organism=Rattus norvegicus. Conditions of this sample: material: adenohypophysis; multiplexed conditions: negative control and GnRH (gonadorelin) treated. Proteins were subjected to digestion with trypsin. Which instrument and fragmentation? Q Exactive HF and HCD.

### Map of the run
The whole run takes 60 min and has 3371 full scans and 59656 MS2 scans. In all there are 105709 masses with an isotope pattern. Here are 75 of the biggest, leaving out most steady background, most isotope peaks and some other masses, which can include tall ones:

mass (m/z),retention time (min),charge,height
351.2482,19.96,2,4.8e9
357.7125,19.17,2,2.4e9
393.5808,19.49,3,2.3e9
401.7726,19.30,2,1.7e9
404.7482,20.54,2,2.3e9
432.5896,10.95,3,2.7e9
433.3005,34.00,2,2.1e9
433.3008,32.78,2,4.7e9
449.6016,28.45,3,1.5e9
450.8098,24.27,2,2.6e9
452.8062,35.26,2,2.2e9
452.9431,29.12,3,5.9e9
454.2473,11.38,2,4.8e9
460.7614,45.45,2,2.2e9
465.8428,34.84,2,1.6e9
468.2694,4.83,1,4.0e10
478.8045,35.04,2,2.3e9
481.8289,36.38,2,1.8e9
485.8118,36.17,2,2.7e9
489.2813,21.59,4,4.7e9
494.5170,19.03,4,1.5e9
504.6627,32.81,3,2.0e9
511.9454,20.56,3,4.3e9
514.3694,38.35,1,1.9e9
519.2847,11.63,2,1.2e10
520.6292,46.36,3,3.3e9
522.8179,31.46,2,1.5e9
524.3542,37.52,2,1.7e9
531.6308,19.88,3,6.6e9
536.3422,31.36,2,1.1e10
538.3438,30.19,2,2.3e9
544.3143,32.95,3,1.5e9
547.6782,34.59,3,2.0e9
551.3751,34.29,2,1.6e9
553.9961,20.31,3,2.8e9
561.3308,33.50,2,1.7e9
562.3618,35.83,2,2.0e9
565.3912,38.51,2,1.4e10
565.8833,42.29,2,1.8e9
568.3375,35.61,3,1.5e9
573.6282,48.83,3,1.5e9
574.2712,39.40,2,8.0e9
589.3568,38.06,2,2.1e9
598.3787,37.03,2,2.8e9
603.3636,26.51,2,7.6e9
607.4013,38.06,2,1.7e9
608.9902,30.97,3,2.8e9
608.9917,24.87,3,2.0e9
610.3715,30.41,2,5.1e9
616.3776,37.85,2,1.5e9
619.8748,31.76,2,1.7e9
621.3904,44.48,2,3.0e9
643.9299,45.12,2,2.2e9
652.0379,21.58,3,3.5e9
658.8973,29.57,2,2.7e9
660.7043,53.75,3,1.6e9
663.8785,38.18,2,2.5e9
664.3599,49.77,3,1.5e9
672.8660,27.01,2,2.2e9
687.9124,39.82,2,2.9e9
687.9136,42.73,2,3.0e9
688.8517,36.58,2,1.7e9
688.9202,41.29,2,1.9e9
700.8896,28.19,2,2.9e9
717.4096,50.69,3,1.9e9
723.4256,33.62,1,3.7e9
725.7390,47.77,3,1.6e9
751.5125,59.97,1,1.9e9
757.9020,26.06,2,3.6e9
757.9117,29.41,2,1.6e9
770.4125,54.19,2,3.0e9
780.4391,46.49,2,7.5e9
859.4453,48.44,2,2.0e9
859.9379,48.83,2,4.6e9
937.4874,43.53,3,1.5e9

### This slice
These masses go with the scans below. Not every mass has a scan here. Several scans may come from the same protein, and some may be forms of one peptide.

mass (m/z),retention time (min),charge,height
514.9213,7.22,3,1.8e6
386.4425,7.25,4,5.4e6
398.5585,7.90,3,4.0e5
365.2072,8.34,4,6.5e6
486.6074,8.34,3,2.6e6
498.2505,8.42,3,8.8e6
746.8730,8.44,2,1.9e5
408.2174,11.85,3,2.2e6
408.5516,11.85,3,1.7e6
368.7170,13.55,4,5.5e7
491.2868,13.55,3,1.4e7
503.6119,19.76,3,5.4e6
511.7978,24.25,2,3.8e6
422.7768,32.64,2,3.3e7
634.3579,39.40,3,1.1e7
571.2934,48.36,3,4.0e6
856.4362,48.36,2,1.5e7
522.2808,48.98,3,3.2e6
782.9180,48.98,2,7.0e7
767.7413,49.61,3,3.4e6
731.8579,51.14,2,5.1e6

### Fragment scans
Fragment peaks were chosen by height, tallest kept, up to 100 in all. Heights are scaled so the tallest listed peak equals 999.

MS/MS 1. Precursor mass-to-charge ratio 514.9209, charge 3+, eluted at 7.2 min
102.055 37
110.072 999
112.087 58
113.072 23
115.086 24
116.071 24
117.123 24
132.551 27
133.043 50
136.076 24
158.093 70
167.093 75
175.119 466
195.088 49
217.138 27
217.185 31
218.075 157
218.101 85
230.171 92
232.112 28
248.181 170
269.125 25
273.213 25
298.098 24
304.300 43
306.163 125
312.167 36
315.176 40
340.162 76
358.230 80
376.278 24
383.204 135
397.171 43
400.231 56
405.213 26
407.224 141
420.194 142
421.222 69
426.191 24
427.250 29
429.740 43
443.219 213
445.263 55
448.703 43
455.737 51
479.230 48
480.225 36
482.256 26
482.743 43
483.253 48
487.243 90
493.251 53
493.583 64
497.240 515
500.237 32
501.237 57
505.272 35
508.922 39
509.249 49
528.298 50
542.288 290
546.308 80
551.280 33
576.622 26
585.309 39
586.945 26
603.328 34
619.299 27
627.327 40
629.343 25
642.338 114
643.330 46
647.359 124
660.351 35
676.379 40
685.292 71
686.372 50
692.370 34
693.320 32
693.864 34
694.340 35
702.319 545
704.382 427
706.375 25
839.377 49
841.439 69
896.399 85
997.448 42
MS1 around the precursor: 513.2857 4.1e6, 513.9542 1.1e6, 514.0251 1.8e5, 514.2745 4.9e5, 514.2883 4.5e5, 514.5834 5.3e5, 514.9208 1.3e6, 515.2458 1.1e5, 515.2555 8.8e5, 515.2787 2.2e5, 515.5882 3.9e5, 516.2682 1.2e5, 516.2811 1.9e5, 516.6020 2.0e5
Proposed peptide: (tmt)-QSTTGHC(cam)VHMR
Match probability: 99%
Not ruled out: none in contention
Source protein: Heterogeneous nuclear ribonucleoprotein H (Hnrnph1, Q8VHV7) (or a close relative)
Peak identities: imm H at 110.072; y(5) at 702.319; y(1) at 175.119; b(5) at 704.382; y(4) at 542.288; y(3) at 443.219; y(6)++ at 420.194; y(2) at 306.163; b(4) at 647.359; whole tag at 230.171; y(7) at 896.399; b(1) at 358.230; b(3) at 546.308; int(GH-CO) at 167.093; y(5)-NH3 at 685.292; y(1)-NH3 at 158.093; b(6)++ at 421.222; b(6) at 841.439; imm R-NH3 at 112.087; b(7)++ at 501.237; b(2) at 445.263; b(5)-H2O at 686.372; imm C(cam) at 133.043; b(3)-H2O at 528.298; int(GH) at 195.088; y(6) at 839.377; prec-NH3+++ at 509.249; y(7)++ at 448.703; y(8) at 997.448; a(5) at 676.379; prec-H2O+++ at 508.922; b(2)-H2O at 427.250; b(9)++ at 619.299; b(4)-H2O at 629.343; y(3)-NH3 at 426.191; int(HC(cam)) at 298.098

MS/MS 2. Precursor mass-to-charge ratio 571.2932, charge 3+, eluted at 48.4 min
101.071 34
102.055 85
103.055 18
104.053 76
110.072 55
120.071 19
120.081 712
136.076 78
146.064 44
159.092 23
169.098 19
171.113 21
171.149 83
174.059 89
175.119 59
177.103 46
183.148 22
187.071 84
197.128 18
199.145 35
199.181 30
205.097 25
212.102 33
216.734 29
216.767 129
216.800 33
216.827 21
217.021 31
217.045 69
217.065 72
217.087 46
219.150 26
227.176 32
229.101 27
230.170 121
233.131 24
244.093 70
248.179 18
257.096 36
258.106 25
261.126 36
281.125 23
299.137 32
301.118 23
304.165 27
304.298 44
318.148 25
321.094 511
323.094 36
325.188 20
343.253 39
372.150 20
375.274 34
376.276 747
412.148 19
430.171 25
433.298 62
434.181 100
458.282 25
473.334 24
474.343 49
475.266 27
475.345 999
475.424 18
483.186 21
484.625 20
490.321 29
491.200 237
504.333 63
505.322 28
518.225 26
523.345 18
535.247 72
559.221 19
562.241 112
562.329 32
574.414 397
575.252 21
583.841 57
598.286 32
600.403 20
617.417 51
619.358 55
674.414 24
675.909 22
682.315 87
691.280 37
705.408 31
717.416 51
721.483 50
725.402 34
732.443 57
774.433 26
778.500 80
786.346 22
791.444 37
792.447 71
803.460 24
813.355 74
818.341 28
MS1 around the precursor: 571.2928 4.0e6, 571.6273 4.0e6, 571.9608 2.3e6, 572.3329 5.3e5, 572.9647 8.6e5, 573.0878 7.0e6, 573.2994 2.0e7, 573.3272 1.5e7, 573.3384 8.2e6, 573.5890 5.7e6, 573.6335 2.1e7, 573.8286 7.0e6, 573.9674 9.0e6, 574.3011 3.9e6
Proposed peptide: (ac)-MM(ox)LGAEGGEGFVVK(tmt)
Match probability: 85%
Not ruled out: (ac)-M(ox)MLGAEGGEGFVVK(tmt), 10%
Localization is not certain.
Source protein: Heterogeneous nuclear ribonucleoprotein H (Hnrnph1, Q8VHV7)
Peak identities, taking the likeliest candidate: y(2) at 475.345; y(1) at 376.276; imm F at 120.081; b(2) at 321.094; y(3) at 574.414; b(4) at 491.200; whole tag at 230.170; b(5) at 562.241; b(3) at 434.181; b(1) at 174.059; imm E at 102.055; int(EG) at 187.071; int(VV-CO) at 171.149; y(5) at 778.500; imm M at 104.053; int(EGG) at 244.093; y(4) at 721.483; int(GF-CO) at 177.103; a(1) at 146.064; b(6) at 691.280; b(2)-CH4SO at 257.096; int(M(ox)L) at 261.126; int(VV) at 199.145; int(GFV) at 304.165; int(GF) at 205.097; int(M(ox)LG) at 318.148; int(M(ox)L-CO) at 233.131; int(LG) at 171.113

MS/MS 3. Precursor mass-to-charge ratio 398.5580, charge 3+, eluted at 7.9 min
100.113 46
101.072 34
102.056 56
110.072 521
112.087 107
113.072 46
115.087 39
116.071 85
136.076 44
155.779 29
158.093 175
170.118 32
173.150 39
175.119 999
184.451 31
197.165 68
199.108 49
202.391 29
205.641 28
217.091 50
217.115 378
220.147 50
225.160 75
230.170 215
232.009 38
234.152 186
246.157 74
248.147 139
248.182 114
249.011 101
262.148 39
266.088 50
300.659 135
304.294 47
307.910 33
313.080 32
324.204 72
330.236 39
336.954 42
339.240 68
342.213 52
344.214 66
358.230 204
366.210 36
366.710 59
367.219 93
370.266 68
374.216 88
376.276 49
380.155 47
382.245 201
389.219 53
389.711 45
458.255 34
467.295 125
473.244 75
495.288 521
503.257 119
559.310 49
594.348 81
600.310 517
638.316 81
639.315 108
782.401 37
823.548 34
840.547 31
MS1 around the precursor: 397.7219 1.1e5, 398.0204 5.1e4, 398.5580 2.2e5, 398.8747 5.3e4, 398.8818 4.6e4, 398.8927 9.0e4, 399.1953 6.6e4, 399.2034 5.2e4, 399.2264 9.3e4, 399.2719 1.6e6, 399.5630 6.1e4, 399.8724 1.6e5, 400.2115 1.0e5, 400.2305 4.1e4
Proposed peptide: (tmt)-QHVPEAQR
Match probability: 99%
Not ruled out: none in contention
Source protein: Intraflagellar transport protein 172 homolog (Ift172, Q9JKU3)
Peak identities: y(1) at 175.119; b(2) at 495.288; imm H at 110.072; y(5) at 600.310; whole tag at 230.170; b(1) at 358.230; y(1)-NH3 at 158.093; b(2)++ at 248.147; y(5)++ at 300.659; a(2) at 467.295; y(4) at 503.257; imm R-NH3 at 112.087; y(3) at 374.216; imm E at 102.056; a(1) at 330.236; imm Q at 101.072

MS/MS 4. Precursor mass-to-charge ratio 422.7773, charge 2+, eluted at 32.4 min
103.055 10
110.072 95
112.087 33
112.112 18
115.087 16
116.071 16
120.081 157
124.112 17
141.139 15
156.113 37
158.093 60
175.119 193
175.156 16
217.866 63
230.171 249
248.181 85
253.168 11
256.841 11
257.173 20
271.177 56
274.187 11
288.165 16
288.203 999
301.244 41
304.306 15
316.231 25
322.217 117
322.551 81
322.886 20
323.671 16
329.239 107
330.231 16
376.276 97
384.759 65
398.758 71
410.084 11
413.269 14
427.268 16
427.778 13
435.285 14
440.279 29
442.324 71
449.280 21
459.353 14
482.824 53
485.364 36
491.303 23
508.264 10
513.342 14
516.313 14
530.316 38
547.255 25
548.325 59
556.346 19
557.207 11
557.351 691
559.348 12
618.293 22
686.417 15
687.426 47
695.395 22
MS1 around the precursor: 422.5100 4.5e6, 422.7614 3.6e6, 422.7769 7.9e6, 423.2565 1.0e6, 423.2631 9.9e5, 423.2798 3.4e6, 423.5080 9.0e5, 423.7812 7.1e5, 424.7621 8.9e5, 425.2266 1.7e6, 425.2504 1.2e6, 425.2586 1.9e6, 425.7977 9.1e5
Proposed peptide: unassigned

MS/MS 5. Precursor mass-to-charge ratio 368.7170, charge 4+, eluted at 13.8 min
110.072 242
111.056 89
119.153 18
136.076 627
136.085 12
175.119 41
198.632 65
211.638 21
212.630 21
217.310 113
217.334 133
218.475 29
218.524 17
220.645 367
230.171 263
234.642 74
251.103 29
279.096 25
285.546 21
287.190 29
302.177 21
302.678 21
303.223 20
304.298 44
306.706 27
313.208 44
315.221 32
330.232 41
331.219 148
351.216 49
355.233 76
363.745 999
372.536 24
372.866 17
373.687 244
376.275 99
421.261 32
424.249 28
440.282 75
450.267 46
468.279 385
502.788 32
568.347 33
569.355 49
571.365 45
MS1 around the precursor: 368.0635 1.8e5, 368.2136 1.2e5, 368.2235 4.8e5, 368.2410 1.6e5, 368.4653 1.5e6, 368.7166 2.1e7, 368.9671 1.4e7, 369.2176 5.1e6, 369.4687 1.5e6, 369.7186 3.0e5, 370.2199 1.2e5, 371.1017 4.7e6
Proposed peptide: (tmt)-THYDPPRK(tmt)
Match probability: 99%
Not ruled out: none in contention
Source protein: Heterogeneous nuclear ribonucleoprotein H (Hnrnph1, Q8VHV7) (or a close relative)
Peak identities: y(4)++ at 363.745; imm Y at 136.076; b(2) at 468.279; whole tag at 230.171; b(4)++ at 373.687; imm H at 110.072; b(1) at 331.219; y(1) at 376.275; y(4)-NH3++ at 355.233; a(2) at 440.282; b(2)++ at 234.642; int(PPR) at 351.216; b(2)-H2O at 450.267; y(6)++ at 502.788; y(5)++ at 421.261; y(3)++ at 315.221; int(YD-CO) at 251.103; y(3)-NH3++ at 306.706; int(YD) at 279.096; a(1) at 303.223

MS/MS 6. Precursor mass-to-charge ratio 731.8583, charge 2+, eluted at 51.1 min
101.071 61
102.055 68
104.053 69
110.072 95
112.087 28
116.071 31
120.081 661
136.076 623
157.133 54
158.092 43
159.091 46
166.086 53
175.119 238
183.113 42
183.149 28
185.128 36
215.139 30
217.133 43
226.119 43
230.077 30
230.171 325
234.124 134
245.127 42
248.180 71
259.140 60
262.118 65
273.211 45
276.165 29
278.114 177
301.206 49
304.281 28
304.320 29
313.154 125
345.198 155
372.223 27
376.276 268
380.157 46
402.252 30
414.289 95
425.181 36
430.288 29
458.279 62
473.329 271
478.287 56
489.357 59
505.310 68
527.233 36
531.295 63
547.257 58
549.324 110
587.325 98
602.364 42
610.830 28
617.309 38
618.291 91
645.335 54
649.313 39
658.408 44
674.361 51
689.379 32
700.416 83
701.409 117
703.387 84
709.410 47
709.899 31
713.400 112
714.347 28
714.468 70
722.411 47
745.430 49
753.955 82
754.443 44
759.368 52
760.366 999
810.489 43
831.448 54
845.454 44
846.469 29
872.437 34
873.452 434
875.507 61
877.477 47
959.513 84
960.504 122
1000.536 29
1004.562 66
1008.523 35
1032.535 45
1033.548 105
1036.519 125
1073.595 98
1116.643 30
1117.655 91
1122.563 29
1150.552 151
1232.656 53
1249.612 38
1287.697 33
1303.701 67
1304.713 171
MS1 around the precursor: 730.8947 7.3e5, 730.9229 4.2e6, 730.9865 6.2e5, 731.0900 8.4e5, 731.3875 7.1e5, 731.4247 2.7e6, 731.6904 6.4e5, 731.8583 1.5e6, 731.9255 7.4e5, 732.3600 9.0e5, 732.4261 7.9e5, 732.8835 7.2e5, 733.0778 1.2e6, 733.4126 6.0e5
Proposed peptide: (tmt)-ATENDIYNFF
Match probability: 99%
Not ruled out: none in contention
Source protein: Heterogeneous nuclear ribonucleoprotein H (Hnrnph1, Q8VHV7) (or a close relative)
Peak identities: b(5) at 760.366; imm F at 120.081; imm Y at 136.076; b(6) at 873.452; whole tag at 230.171; b(8) at 1150.552; y(2) at 313.154; b(7) at 1036.519; imm E at 102.055; b(3) at 531.295; b(4) at 645.335; y(1) at 166.086; b(1) at 301.206; a(1) at 273.211; a(6) at 845.454; int(YNF) at 425.181; a(7) at 1008.523; b(2) at 402.252; a(8) at 1122.563

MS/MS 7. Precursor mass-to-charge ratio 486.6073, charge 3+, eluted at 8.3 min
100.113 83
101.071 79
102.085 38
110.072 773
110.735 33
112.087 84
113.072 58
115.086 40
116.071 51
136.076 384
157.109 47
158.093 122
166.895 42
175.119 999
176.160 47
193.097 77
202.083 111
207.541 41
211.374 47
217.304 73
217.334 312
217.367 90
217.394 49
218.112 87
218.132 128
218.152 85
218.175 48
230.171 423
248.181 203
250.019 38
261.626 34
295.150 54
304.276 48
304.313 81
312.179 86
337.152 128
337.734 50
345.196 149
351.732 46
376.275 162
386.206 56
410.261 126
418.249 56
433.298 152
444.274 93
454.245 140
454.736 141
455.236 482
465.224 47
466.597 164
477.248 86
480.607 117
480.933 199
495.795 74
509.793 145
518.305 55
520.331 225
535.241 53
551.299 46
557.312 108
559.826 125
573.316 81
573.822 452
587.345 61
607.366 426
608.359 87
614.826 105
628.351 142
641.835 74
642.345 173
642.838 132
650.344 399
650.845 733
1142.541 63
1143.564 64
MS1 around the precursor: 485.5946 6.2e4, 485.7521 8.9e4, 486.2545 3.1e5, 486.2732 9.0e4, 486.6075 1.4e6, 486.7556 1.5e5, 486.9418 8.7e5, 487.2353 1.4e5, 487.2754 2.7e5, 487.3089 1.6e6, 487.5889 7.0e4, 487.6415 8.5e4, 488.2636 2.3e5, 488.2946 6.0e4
Proposed peptide: (tmt)-DK(tmt)ANMQHR
Match probability: 99%
Not ruled out: none in contention
Source protein: Heterogeneous nuclear ribonucleoprotein H (Hnrnph1, Q8VHV7) (or a close relative)
Peak identities: y(1) at 175.119; imm H at 110.072; b(6)++ at 573.822; whole tag at 230.171; prec-NH3+++ at 480.933; b(7)++ at 642.345; b(1) at 345.196; b(5)++ at 509.793; y(1)-NH3 at 158.093; prec-H2O+++ at 480.607; y(7)++ at 557.312; b(4)++ at 444.274; y(2) at 312.179; imm R-NH3 at 112.087; imm Q at 101.071; y(2)-NH3 at 295.150; y(1)-H2O at 157.109; b(2)++ at 351.732

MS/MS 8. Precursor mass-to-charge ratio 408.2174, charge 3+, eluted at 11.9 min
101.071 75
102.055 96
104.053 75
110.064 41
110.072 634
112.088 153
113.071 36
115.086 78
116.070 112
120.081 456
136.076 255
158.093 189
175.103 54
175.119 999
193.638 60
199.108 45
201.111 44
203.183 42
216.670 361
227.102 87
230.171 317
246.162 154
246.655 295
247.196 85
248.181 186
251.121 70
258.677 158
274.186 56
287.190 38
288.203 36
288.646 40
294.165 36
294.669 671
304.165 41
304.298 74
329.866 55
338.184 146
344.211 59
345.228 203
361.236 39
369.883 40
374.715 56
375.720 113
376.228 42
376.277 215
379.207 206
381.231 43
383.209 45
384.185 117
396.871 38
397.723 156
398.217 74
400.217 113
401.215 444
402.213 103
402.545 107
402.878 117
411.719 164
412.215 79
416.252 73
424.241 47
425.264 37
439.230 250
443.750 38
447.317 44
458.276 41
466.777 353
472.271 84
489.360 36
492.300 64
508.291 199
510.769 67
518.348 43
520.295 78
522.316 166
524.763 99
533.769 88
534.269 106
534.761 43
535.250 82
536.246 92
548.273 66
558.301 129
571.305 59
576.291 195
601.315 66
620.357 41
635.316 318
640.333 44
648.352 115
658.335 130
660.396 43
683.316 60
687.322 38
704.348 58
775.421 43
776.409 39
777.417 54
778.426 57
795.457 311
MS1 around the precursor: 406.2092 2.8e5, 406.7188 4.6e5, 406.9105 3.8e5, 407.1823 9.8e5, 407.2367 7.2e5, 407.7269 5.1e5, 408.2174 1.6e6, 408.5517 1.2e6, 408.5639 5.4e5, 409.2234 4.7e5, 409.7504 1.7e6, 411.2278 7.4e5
Proposed peptide: (tmt)-RSDSFPER
Match probability: 99%
Not ruled out: none in contention
Source protein: Negative elongation factor E (Nelfe, A0A8J8XR86)
Peak identities: y(1) at 175.119; b(3)++ at 294.669; imm F at 120.081; y(3) at 401.215; y(5) at 635.316; whole tag at 230.171; y(1)-NH3 at 158.093; b(5)++ at 411.719; imm R-NH3 at 112.088; b(4)++ at 338.184; b(4)-NH3 at 658.335; y(3)-NH3 at 384.185; prec-NH3+++ iso1 at 402.878; prec-NH3+++ at 402.545; prec-H2O+++ at 402.213; b(7)++ at 524.763; imm E at 102.055; b(1)++ at 193.638; b(3)-NH3 at 571.305; y(3)-H2O at 383.209; y(3)++ at 201.111; y(2) at 304.165

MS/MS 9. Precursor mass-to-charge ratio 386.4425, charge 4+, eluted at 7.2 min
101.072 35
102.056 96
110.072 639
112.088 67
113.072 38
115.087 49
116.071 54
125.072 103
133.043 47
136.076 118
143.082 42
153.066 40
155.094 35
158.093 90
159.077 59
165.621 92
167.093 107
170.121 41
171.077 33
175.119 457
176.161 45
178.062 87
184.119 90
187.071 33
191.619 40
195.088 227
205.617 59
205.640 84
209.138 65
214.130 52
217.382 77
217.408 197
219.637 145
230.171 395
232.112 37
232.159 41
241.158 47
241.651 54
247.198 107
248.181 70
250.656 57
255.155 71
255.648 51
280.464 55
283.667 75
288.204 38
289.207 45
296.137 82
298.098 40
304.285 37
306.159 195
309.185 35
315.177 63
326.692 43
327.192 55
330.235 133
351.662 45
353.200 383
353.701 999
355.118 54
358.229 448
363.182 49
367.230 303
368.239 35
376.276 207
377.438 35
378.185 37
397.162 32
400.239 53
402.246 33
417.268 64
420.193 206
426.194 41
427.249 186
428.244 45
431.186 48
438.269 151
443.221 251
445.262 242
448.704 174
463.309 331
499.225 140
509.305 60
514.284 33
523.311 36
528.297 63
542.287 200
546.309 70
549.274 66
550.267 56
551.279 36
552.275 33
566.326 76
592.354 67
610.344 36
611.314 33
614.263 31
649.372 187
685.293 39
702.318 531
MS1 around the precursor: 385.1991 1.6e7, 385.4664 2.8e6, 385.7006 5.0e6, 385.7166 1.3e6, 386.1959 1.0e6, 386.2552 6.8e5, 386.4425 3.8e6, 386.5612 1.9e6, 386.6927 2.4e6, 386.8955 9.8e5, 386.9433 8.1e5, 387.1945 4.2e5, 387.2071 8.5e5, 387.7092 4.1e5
The same neutral mass as scan 1, at another charge and at about the same time. The peaks in common include that scan's b(3), y(1), y(2), y(3), y(4), y(5), y(6)++ and y(7)++.
Proposed peptide: (tmt)-QSTTGHC(cam)VHMR
Match probability: 99%
Not ruled out: none in contention
Source protein: Heterogeneous nuclear ribonucleoprotein H (Hnrnph1, Q8VHV7) (or a close relative)
Peak identities: imm H at 110.072; y(5) at 702.318; y(1) at 175.119; b(1) at 358.229; whole tag at 230.171; y(3) at 443.221; b(2) at 445.262; y(6)++ at 420.193; y(4) at 542.287; y(2) at 306.159; b(2)-H2O at 427.249; y(7)++ at 448.704; y(8)++ at 499.225; a(1) at 330.235; y(1)-NH3 at 158.093; int(TGH) at 296.137; b(3) at 546.309; imm R-NH3 at 112.088; a(2) at 417.268; b(3)-H2O at 528.297; y(6)+++ at 280.464; int(GHC(cam)) at 355.118; imm C(cam) at 133.043; y(5)++ at 351.662; y(3)-NH3 at 426.194; y(5)-NH3 at 685.293; imm Q at 101.072; int(HC(cam)V) at 397.162

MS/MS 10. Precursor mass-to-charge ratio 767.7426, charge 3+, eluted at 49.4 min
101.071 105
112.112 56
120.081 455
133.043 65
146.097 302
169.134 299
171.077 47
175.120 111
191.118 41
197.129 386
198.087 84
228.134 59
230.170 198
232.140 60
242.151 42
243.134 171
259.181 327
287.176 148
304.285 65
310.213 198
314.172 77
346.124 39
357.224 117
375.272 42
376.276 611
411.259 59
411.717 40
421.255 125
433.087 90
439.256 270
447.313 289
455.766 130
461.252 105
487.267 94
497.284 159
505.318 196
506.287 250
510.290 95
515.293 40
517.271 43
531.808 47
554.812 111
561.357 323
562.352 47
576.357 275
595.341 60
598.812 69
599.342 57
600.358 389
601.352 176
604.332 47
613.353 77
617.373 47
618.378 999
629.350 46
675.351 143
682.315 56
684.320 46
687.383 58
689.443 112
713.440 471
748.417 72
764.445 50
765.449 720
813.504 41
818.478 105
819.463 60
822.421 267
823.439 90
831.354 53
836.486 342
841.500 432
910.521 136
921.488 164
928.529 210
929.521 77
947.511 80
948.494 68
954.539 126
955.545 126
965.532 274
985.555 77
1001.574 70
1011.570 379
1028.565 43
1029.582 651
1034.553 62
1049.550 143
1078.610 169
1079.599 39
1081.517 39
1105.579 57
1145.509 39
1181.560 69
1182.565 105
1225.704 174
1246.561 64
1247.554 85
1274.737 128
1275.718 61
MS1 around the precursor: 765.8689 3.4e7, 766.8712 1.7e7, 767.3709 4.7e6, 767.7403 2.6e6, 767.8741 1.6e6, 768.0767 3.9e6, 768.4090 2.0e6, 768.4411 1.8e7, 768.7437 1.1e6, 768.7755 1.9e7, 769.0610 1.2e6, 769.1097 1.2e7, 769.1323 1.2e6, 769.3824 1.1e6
Proposed peptide: (tmt)-STGEAFVQFASQ(deam)EIAEK(tmt)
Match probability: 90%
Not ruled out: none in contention
Source protein: Heterogeneous nuclear ribonucleoprotein H (Hnrnph1, Q8VHV7) (or a close relative)
Peak identities: y(1) at 376.276; imm F at 120.081; y(3) at 576.357; b(6) at 822.421; whole tag at 230.170; y(2) at 505.318; b(7) at 921.488; b(8) at 1049.550; b(5) at 675.351; y(4) at 689.443; y(5) at 818.478; imm Q at 101.071; y(6) at 947.511; y(6)-H2O at 929.521; y(7) at 1034.553; y(8) at 1105.579

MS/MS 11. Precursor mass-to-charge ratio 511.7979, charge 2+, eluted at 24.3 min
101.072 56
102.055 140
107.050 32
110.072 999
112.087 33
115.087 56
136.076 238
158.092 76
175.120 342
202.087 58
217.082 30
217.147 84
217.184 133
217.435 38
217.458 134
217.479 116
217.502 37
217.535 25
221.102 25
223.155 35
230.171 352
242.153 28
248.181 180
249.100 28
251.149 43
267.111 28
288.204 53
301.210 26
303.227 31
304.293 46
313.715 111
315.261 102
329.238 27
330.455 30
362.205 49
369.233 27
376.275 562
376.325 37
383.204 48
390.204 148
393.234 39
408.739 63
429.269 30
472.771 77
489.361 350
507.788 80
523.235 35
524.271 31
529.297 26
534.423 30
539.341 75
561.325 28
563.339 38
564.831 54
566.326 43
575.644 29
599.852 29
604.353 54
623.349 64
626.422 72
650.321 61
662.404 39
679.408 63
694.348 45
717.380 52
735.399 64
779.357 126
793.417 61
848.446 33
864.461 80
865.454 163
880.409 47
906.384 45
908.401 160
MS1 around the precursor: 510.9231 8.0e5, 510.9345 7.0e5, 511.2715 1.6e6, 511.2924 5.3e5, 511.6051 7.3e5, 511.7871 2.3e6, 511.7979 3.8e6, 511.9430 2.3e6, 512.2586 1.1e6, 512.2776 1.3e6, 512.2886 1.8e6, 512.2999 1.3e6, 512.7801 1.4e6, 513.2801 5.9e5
Proposed peptide: no confident match

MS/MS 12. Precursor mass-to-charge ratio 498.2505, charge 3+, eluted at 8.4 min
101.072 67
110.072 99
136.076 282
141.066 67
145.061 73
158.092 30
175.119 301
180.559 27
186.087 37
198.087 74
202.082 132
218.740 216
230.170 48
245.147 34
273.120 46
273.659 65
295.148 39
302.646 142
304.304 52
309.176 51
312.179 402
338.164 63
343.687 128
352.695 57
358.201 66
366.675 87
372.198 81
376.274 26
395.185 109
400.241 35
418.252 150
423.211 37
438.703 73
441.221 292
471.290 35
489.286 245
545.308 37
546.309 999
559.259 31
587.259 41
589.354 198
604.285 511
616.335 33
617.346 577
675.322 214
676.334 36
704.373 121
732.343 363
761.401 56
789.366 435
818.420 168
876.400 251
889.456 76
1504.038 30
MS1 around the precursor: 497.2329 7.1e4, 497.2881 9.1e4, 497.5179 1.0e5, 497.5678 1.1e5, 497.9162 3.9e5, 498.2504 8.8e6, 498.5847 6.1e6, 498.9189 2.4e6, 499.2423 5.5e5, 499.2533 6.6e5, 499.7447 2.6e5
Proposed peptide: (tmt)-STAGASGGAYEHR
Match probability: 99%
Not ruled out: none in contention
Source protein: Heterogeneous nuclear ribonucleoprotein H (Hnrnph1, Q8VHV7)
Peak identities: b(4) at 546.309; b(5) at 617.346; y(4) at 604.285; y(7) at 789.366; y(2) at 312.179; y(6) at 732.343; y(1) at 175.119; y(3) at 441.221; imm Y at 136.076; y(8) at 876.400; b(3) at 489.286; y(5) at 675.322; a(5) at 589.354; b(8) at 818.420; b(2) at 418.252; y(4)++ at 302.646; int(SGG) at 202.082; b(6) at 704.373; y(7)++ at 395.185; imm H at 110.072; y(6)++ at 366.675; b(9) at 889.456; int(SG) at 145.061; y(8)++ at 438.703; y(5)++ at 338.164; b(7) at 761.401; whole tag at 230.170; int(GASG) at 273.120; y(4)-NH3 at 587.259; y(2)-NH3 at 295.148; int(GGA) at 186.087; y(3)-H2O at 423.211; b(2)-H2O at 400.241; y(1)-NH3 at 158.092

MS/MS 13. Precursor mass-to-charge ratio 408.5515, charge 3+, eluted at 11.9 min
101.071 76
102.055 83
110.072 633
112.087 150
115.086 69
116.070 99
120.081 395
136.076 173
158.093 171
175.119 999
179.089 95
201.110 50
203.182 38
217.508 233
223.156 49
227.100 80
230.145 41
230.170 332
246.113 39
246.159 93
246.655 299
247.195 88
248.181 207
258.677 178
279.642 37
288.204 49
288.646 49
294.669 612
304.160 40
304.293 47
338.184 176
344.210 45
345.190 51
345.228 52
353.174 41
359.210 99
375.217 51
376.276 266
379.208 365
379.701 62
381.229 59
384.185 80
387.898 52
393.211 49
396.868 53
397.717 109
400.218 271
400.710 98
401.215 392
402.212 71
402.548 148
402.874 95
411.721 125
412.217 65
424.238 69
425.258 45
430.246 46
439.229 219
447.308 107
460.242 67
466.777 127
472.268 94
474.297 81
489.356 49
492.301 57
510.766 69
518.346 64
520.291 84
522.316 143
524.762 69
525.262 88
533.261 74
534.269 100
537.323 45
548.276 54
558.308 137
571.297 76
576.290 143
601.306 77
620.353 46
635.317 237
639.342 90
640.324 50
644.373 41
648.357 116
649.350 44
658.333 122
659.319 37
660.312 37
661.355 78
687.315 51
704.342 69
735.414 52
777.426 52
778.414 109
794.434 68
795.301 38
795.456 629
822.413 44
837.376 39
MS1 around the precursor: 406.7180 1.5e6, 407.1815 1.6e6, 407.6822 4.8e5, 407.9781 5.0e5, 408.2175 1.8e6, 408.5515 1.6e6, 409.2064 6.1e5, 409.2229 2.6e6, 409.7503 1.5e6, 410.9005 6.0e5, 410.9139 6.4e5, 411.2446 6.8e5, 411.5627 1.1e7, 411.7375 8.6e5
Proposed peptide: (tmt)-RSDSFPER via the M+1 peak
Match probability: 98%
Not ruled out: none in contention
Source protein: Negative elongation factor E (Nelfe, A0A8J8XR86)
Peak identities: y(1) at 175.119; b(3)++ at 294.669; imm F at 120.081; y(3) at 401.215; whole tag at 230.170; y(5) at 635.317; b(4)++ at 338.184; y(1)-NH3 at 158.093; imm R-NH3 at 112.087; prec-NH3+++ at 402.548; b(5)++ at 411.721; b(4)-NH3 at 658.333; b(7)++ iso1 at 525.262; imm E at 102.055; y(3)-NH3 at 384.185; b(3)-NH3 at 571.297; prec-H2O+++ at 402.212; b(7)++ at 524.762; b(6)++ at 460.242; y(4) at 548.276; y(3)++ at 201.110; y(2) at 304.160; y(7) at 837.376

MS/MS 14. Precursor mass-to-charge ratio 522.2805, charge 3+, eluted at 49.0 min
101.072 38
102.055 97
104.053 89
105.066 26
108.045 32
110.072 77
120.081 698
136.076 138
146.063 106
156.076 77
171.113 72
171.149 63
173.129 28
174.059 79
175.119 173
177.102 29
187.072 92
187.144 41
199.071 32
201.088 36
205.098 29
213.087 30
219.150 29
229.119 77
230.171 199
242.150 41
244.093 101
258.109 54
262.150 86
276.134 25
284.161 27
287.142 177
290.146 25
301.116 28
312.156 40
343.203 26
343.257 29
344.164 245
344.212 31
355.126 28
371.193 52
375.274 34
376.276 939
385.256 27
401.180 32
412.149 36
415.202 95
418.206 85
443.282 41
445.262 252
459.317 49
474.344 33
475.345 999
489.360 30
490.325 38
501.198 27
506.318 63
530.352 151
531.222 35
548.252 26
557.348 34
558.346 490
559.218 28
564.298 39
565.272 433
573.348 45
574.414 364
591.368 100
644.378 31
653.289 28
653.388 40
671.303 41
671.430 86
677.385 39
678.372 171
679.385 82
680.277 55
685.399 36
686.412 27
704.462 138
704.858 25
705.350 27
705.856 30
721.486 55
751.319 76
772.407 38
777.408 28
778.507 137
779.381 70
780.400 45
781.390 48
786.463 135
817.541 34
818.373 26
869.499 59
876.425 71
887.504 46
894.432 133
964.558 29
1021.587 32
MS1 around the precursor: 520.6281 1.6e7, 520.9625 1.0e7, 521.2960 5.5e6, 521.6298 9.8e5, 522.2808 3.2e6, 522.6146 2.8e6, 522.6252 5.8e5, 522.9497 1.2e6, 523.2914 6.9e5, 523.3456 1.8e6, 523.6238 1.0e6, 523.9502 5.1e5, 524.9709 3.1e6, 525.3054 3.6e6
Relative to scan 2, this peptide measures about 147.04 Da lighter. The peaks in common include scan 2's b(1), y(1), y(2), y(3), y(4) and y(5). Moved by the same mass: scan 2's b(3) to 287.142 (b(2) here), b(4) to 344.164 (b(3) here), b(5) to 415.202 (b(4) here).
Proposed peptide: (ac)-MLGAEGGEGFVVK(tmt)
Match probability: 99%
Not ruled out: none in contention
Source protein: Heterogeneous nuclear ribonucleoprotein H (Hnrnph1, Q8VHV7)
Peak identities: y(2) at 475.345; y(1) at 376.276; imm F at 120.081; y(3) at 574.414; b(3) at 344.164; whole tag at 230.171; b(2) at 287.142; y(4)-NH3 at 704.462; y(5) at 778.507; a(1) at 146.063; int(EGG) at 244.093; imm E at 102.055; b(4) at 415.202; int(EG) at 187.072; imm M at 104.053; b(1) at 174.059; int(LG) at 171.113; y(4) at 721.486; int(GAE) at 258.109; int(LGAE) at 371.193; int(LGA) at 242.150; int(AE) at 201.088; y(8) at 1021.587; int(GF) at 205.098; int(GF-CO) at 177.102; y(7) at 964.558; int(GGEG) at 301.116
Likely also present: (tmt)-ASGIIDTLFQDR (3+), giving y(1) at 175.119; y(2) at 290.146; y(3) at 418.206; b(3) at 445.262; b(4) at 558.346; y(4) at 565.272; b(5) at 671.430; b(6) at 786.463; b(7) at 887.504; y(7) at 894.432

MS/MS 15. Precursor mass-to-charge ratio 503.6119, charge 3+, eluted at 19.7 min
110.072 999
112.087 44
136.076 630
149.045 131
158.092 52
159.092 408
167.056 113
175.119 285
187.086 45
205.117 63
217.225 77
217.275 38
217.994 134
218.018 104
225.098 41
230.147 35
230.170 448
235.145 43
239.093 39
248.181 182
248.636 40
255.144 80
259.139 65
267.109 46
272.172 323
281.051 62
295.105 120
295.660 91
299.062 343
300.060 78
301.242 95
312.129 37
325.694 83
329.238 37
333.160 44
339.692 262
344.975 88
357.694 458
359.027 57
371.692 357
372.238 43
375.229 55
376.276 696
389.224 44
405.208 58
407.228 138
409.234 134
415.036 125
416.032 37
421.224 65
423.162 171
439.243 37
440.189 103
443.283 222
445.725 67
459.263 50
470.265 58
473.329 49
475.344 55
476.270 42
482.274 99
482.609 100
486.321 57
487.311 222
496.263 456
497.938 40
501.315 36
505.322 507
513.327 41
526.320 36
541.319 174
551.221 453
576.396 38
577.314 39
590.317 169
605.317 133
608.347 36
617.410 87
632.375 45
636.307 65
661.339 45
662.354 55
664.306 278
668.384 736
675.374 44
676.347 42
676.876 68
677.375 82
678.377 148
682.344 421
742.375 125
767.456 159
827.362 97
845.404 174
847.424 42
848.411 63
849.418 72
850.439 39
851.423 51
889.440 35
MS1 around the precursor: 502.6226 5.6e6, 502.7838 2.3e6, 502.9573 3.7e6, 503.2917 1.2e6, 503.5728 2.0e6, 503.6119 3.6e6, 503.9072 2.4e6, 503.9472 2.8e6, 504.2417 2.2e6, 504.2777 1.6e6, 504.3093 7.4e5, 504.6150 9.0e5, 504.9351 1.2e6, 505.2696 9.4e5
Proposed peptide: (tmt)-VM(ox)EHVYEK(tmt)
Match probability: 99%
Not ruled out: none in contention
Source protein: WD repeat-containing protein 48 (Wdr48, A6I3Y0)
Peak identities: imm H at 110.072; y(3) at 668.384; y(1) at 376.276; imm Y at 136.076; y(2) at 505.322; whole tag at 230.170; b(4)++ at 371.692; y(2)-H2O at 487.311; b(3)-CH4SO at 541.319; y(4) at 767.456; b(4)-CH4SO at 678.377; b(3) at 605.317; b(4) at 742.375; a(1) at 301.242; y(3)-H2O++ at 325.694; b(5)++ at 421.224; y(4)-H2O++ at 375.229; b(2) at 476.270; prec-NH3+++ at 497.938; a(3) at 577.314; b(1) at 329.238

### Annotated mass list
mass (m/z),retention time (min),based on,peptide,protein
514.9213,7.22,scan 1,(tmt)-QSTTGHC(cam)VHMR,Hnrnph1 (or a close relative)
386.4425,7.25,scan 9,(tmt)-QSTTGHC(cam)VHMR,Hnrnph1 (or a close relative)
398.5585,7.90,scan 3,(tmt)-QHVPEAQR,Ift172
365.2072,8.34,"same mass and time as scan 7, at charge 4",(tmt)-DK(tmt)ANMQHR,Hnrnph1 (or a close relative)
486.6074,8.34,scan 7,(tmt)-DK(tmt)ANMQHR,Hnrnph1 (or a close relative)
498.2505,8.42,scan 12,(tmt)-STAGASGGAYEHR,Hnrnph1
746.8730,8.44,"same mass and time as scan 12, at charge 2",(tmt)-STAGASGGAYEHR,Hnrnph1
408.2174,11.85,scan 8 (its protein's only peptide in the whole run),(tmt)-RSDSFPER,Nelfe (rests on one peptide)
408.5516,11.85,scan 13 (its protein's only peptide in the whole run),(tmt)-RSDSFPER via the M+1 peak,Nelfe (rests on one peptide)
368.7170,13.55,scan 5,(tmt)-THYDPPRK(tmt),Hnrnph1 (or a close relative)
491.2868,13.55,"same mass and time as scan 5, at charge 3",(tmt)-THYDPPRK(tmt),Hnrnph1 (or a close relative)
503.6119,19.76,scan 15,(tmt)-VM(ox)EHVYEK(tmt),Wdr48
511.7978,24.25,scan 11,unknown,-
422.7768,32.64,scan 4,unknown,-
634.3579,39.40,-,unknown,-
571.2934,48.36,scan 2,(ac)-MM(ox)LGAEGGEGFVVK(tmt) (site uncertain),Hnrnph1
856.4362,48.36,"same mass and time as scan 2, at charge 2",(ac)-MM(ox)LGAEGGEGFVVK(tmt) (site uncertain),Hnrnph1
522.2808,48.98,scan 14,(ac)-MLGAEGGEGFVVK(tmt),Hnrnph1
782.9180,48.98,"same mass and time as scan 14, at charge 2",(ac)-MLGAEGGEGFVVK(tmt),Hnrnph1
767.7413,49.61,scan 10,(tmt)-STGEAFVQFASQ(deam)EIAEK(tmt),Hnrnph1 (or a close relative)
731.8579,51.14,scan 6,(tmt)-ATENDIYNFF,Hnrnph1 (or a close relative)

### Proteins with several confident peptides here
- Scans 1, 2, 5, 6, 7, 9, 10, 12 and 14: 8 peptides of Heterogeneous nuclear ribonucleoprotein H (Hnrnph1, Q8VHV7). These scans cover residues 1-14, 151-167, 193-200, 284-294, 300-309, 348-355 and 363-375 of its 449 residues. 5 of the peptides could also come from a close relative.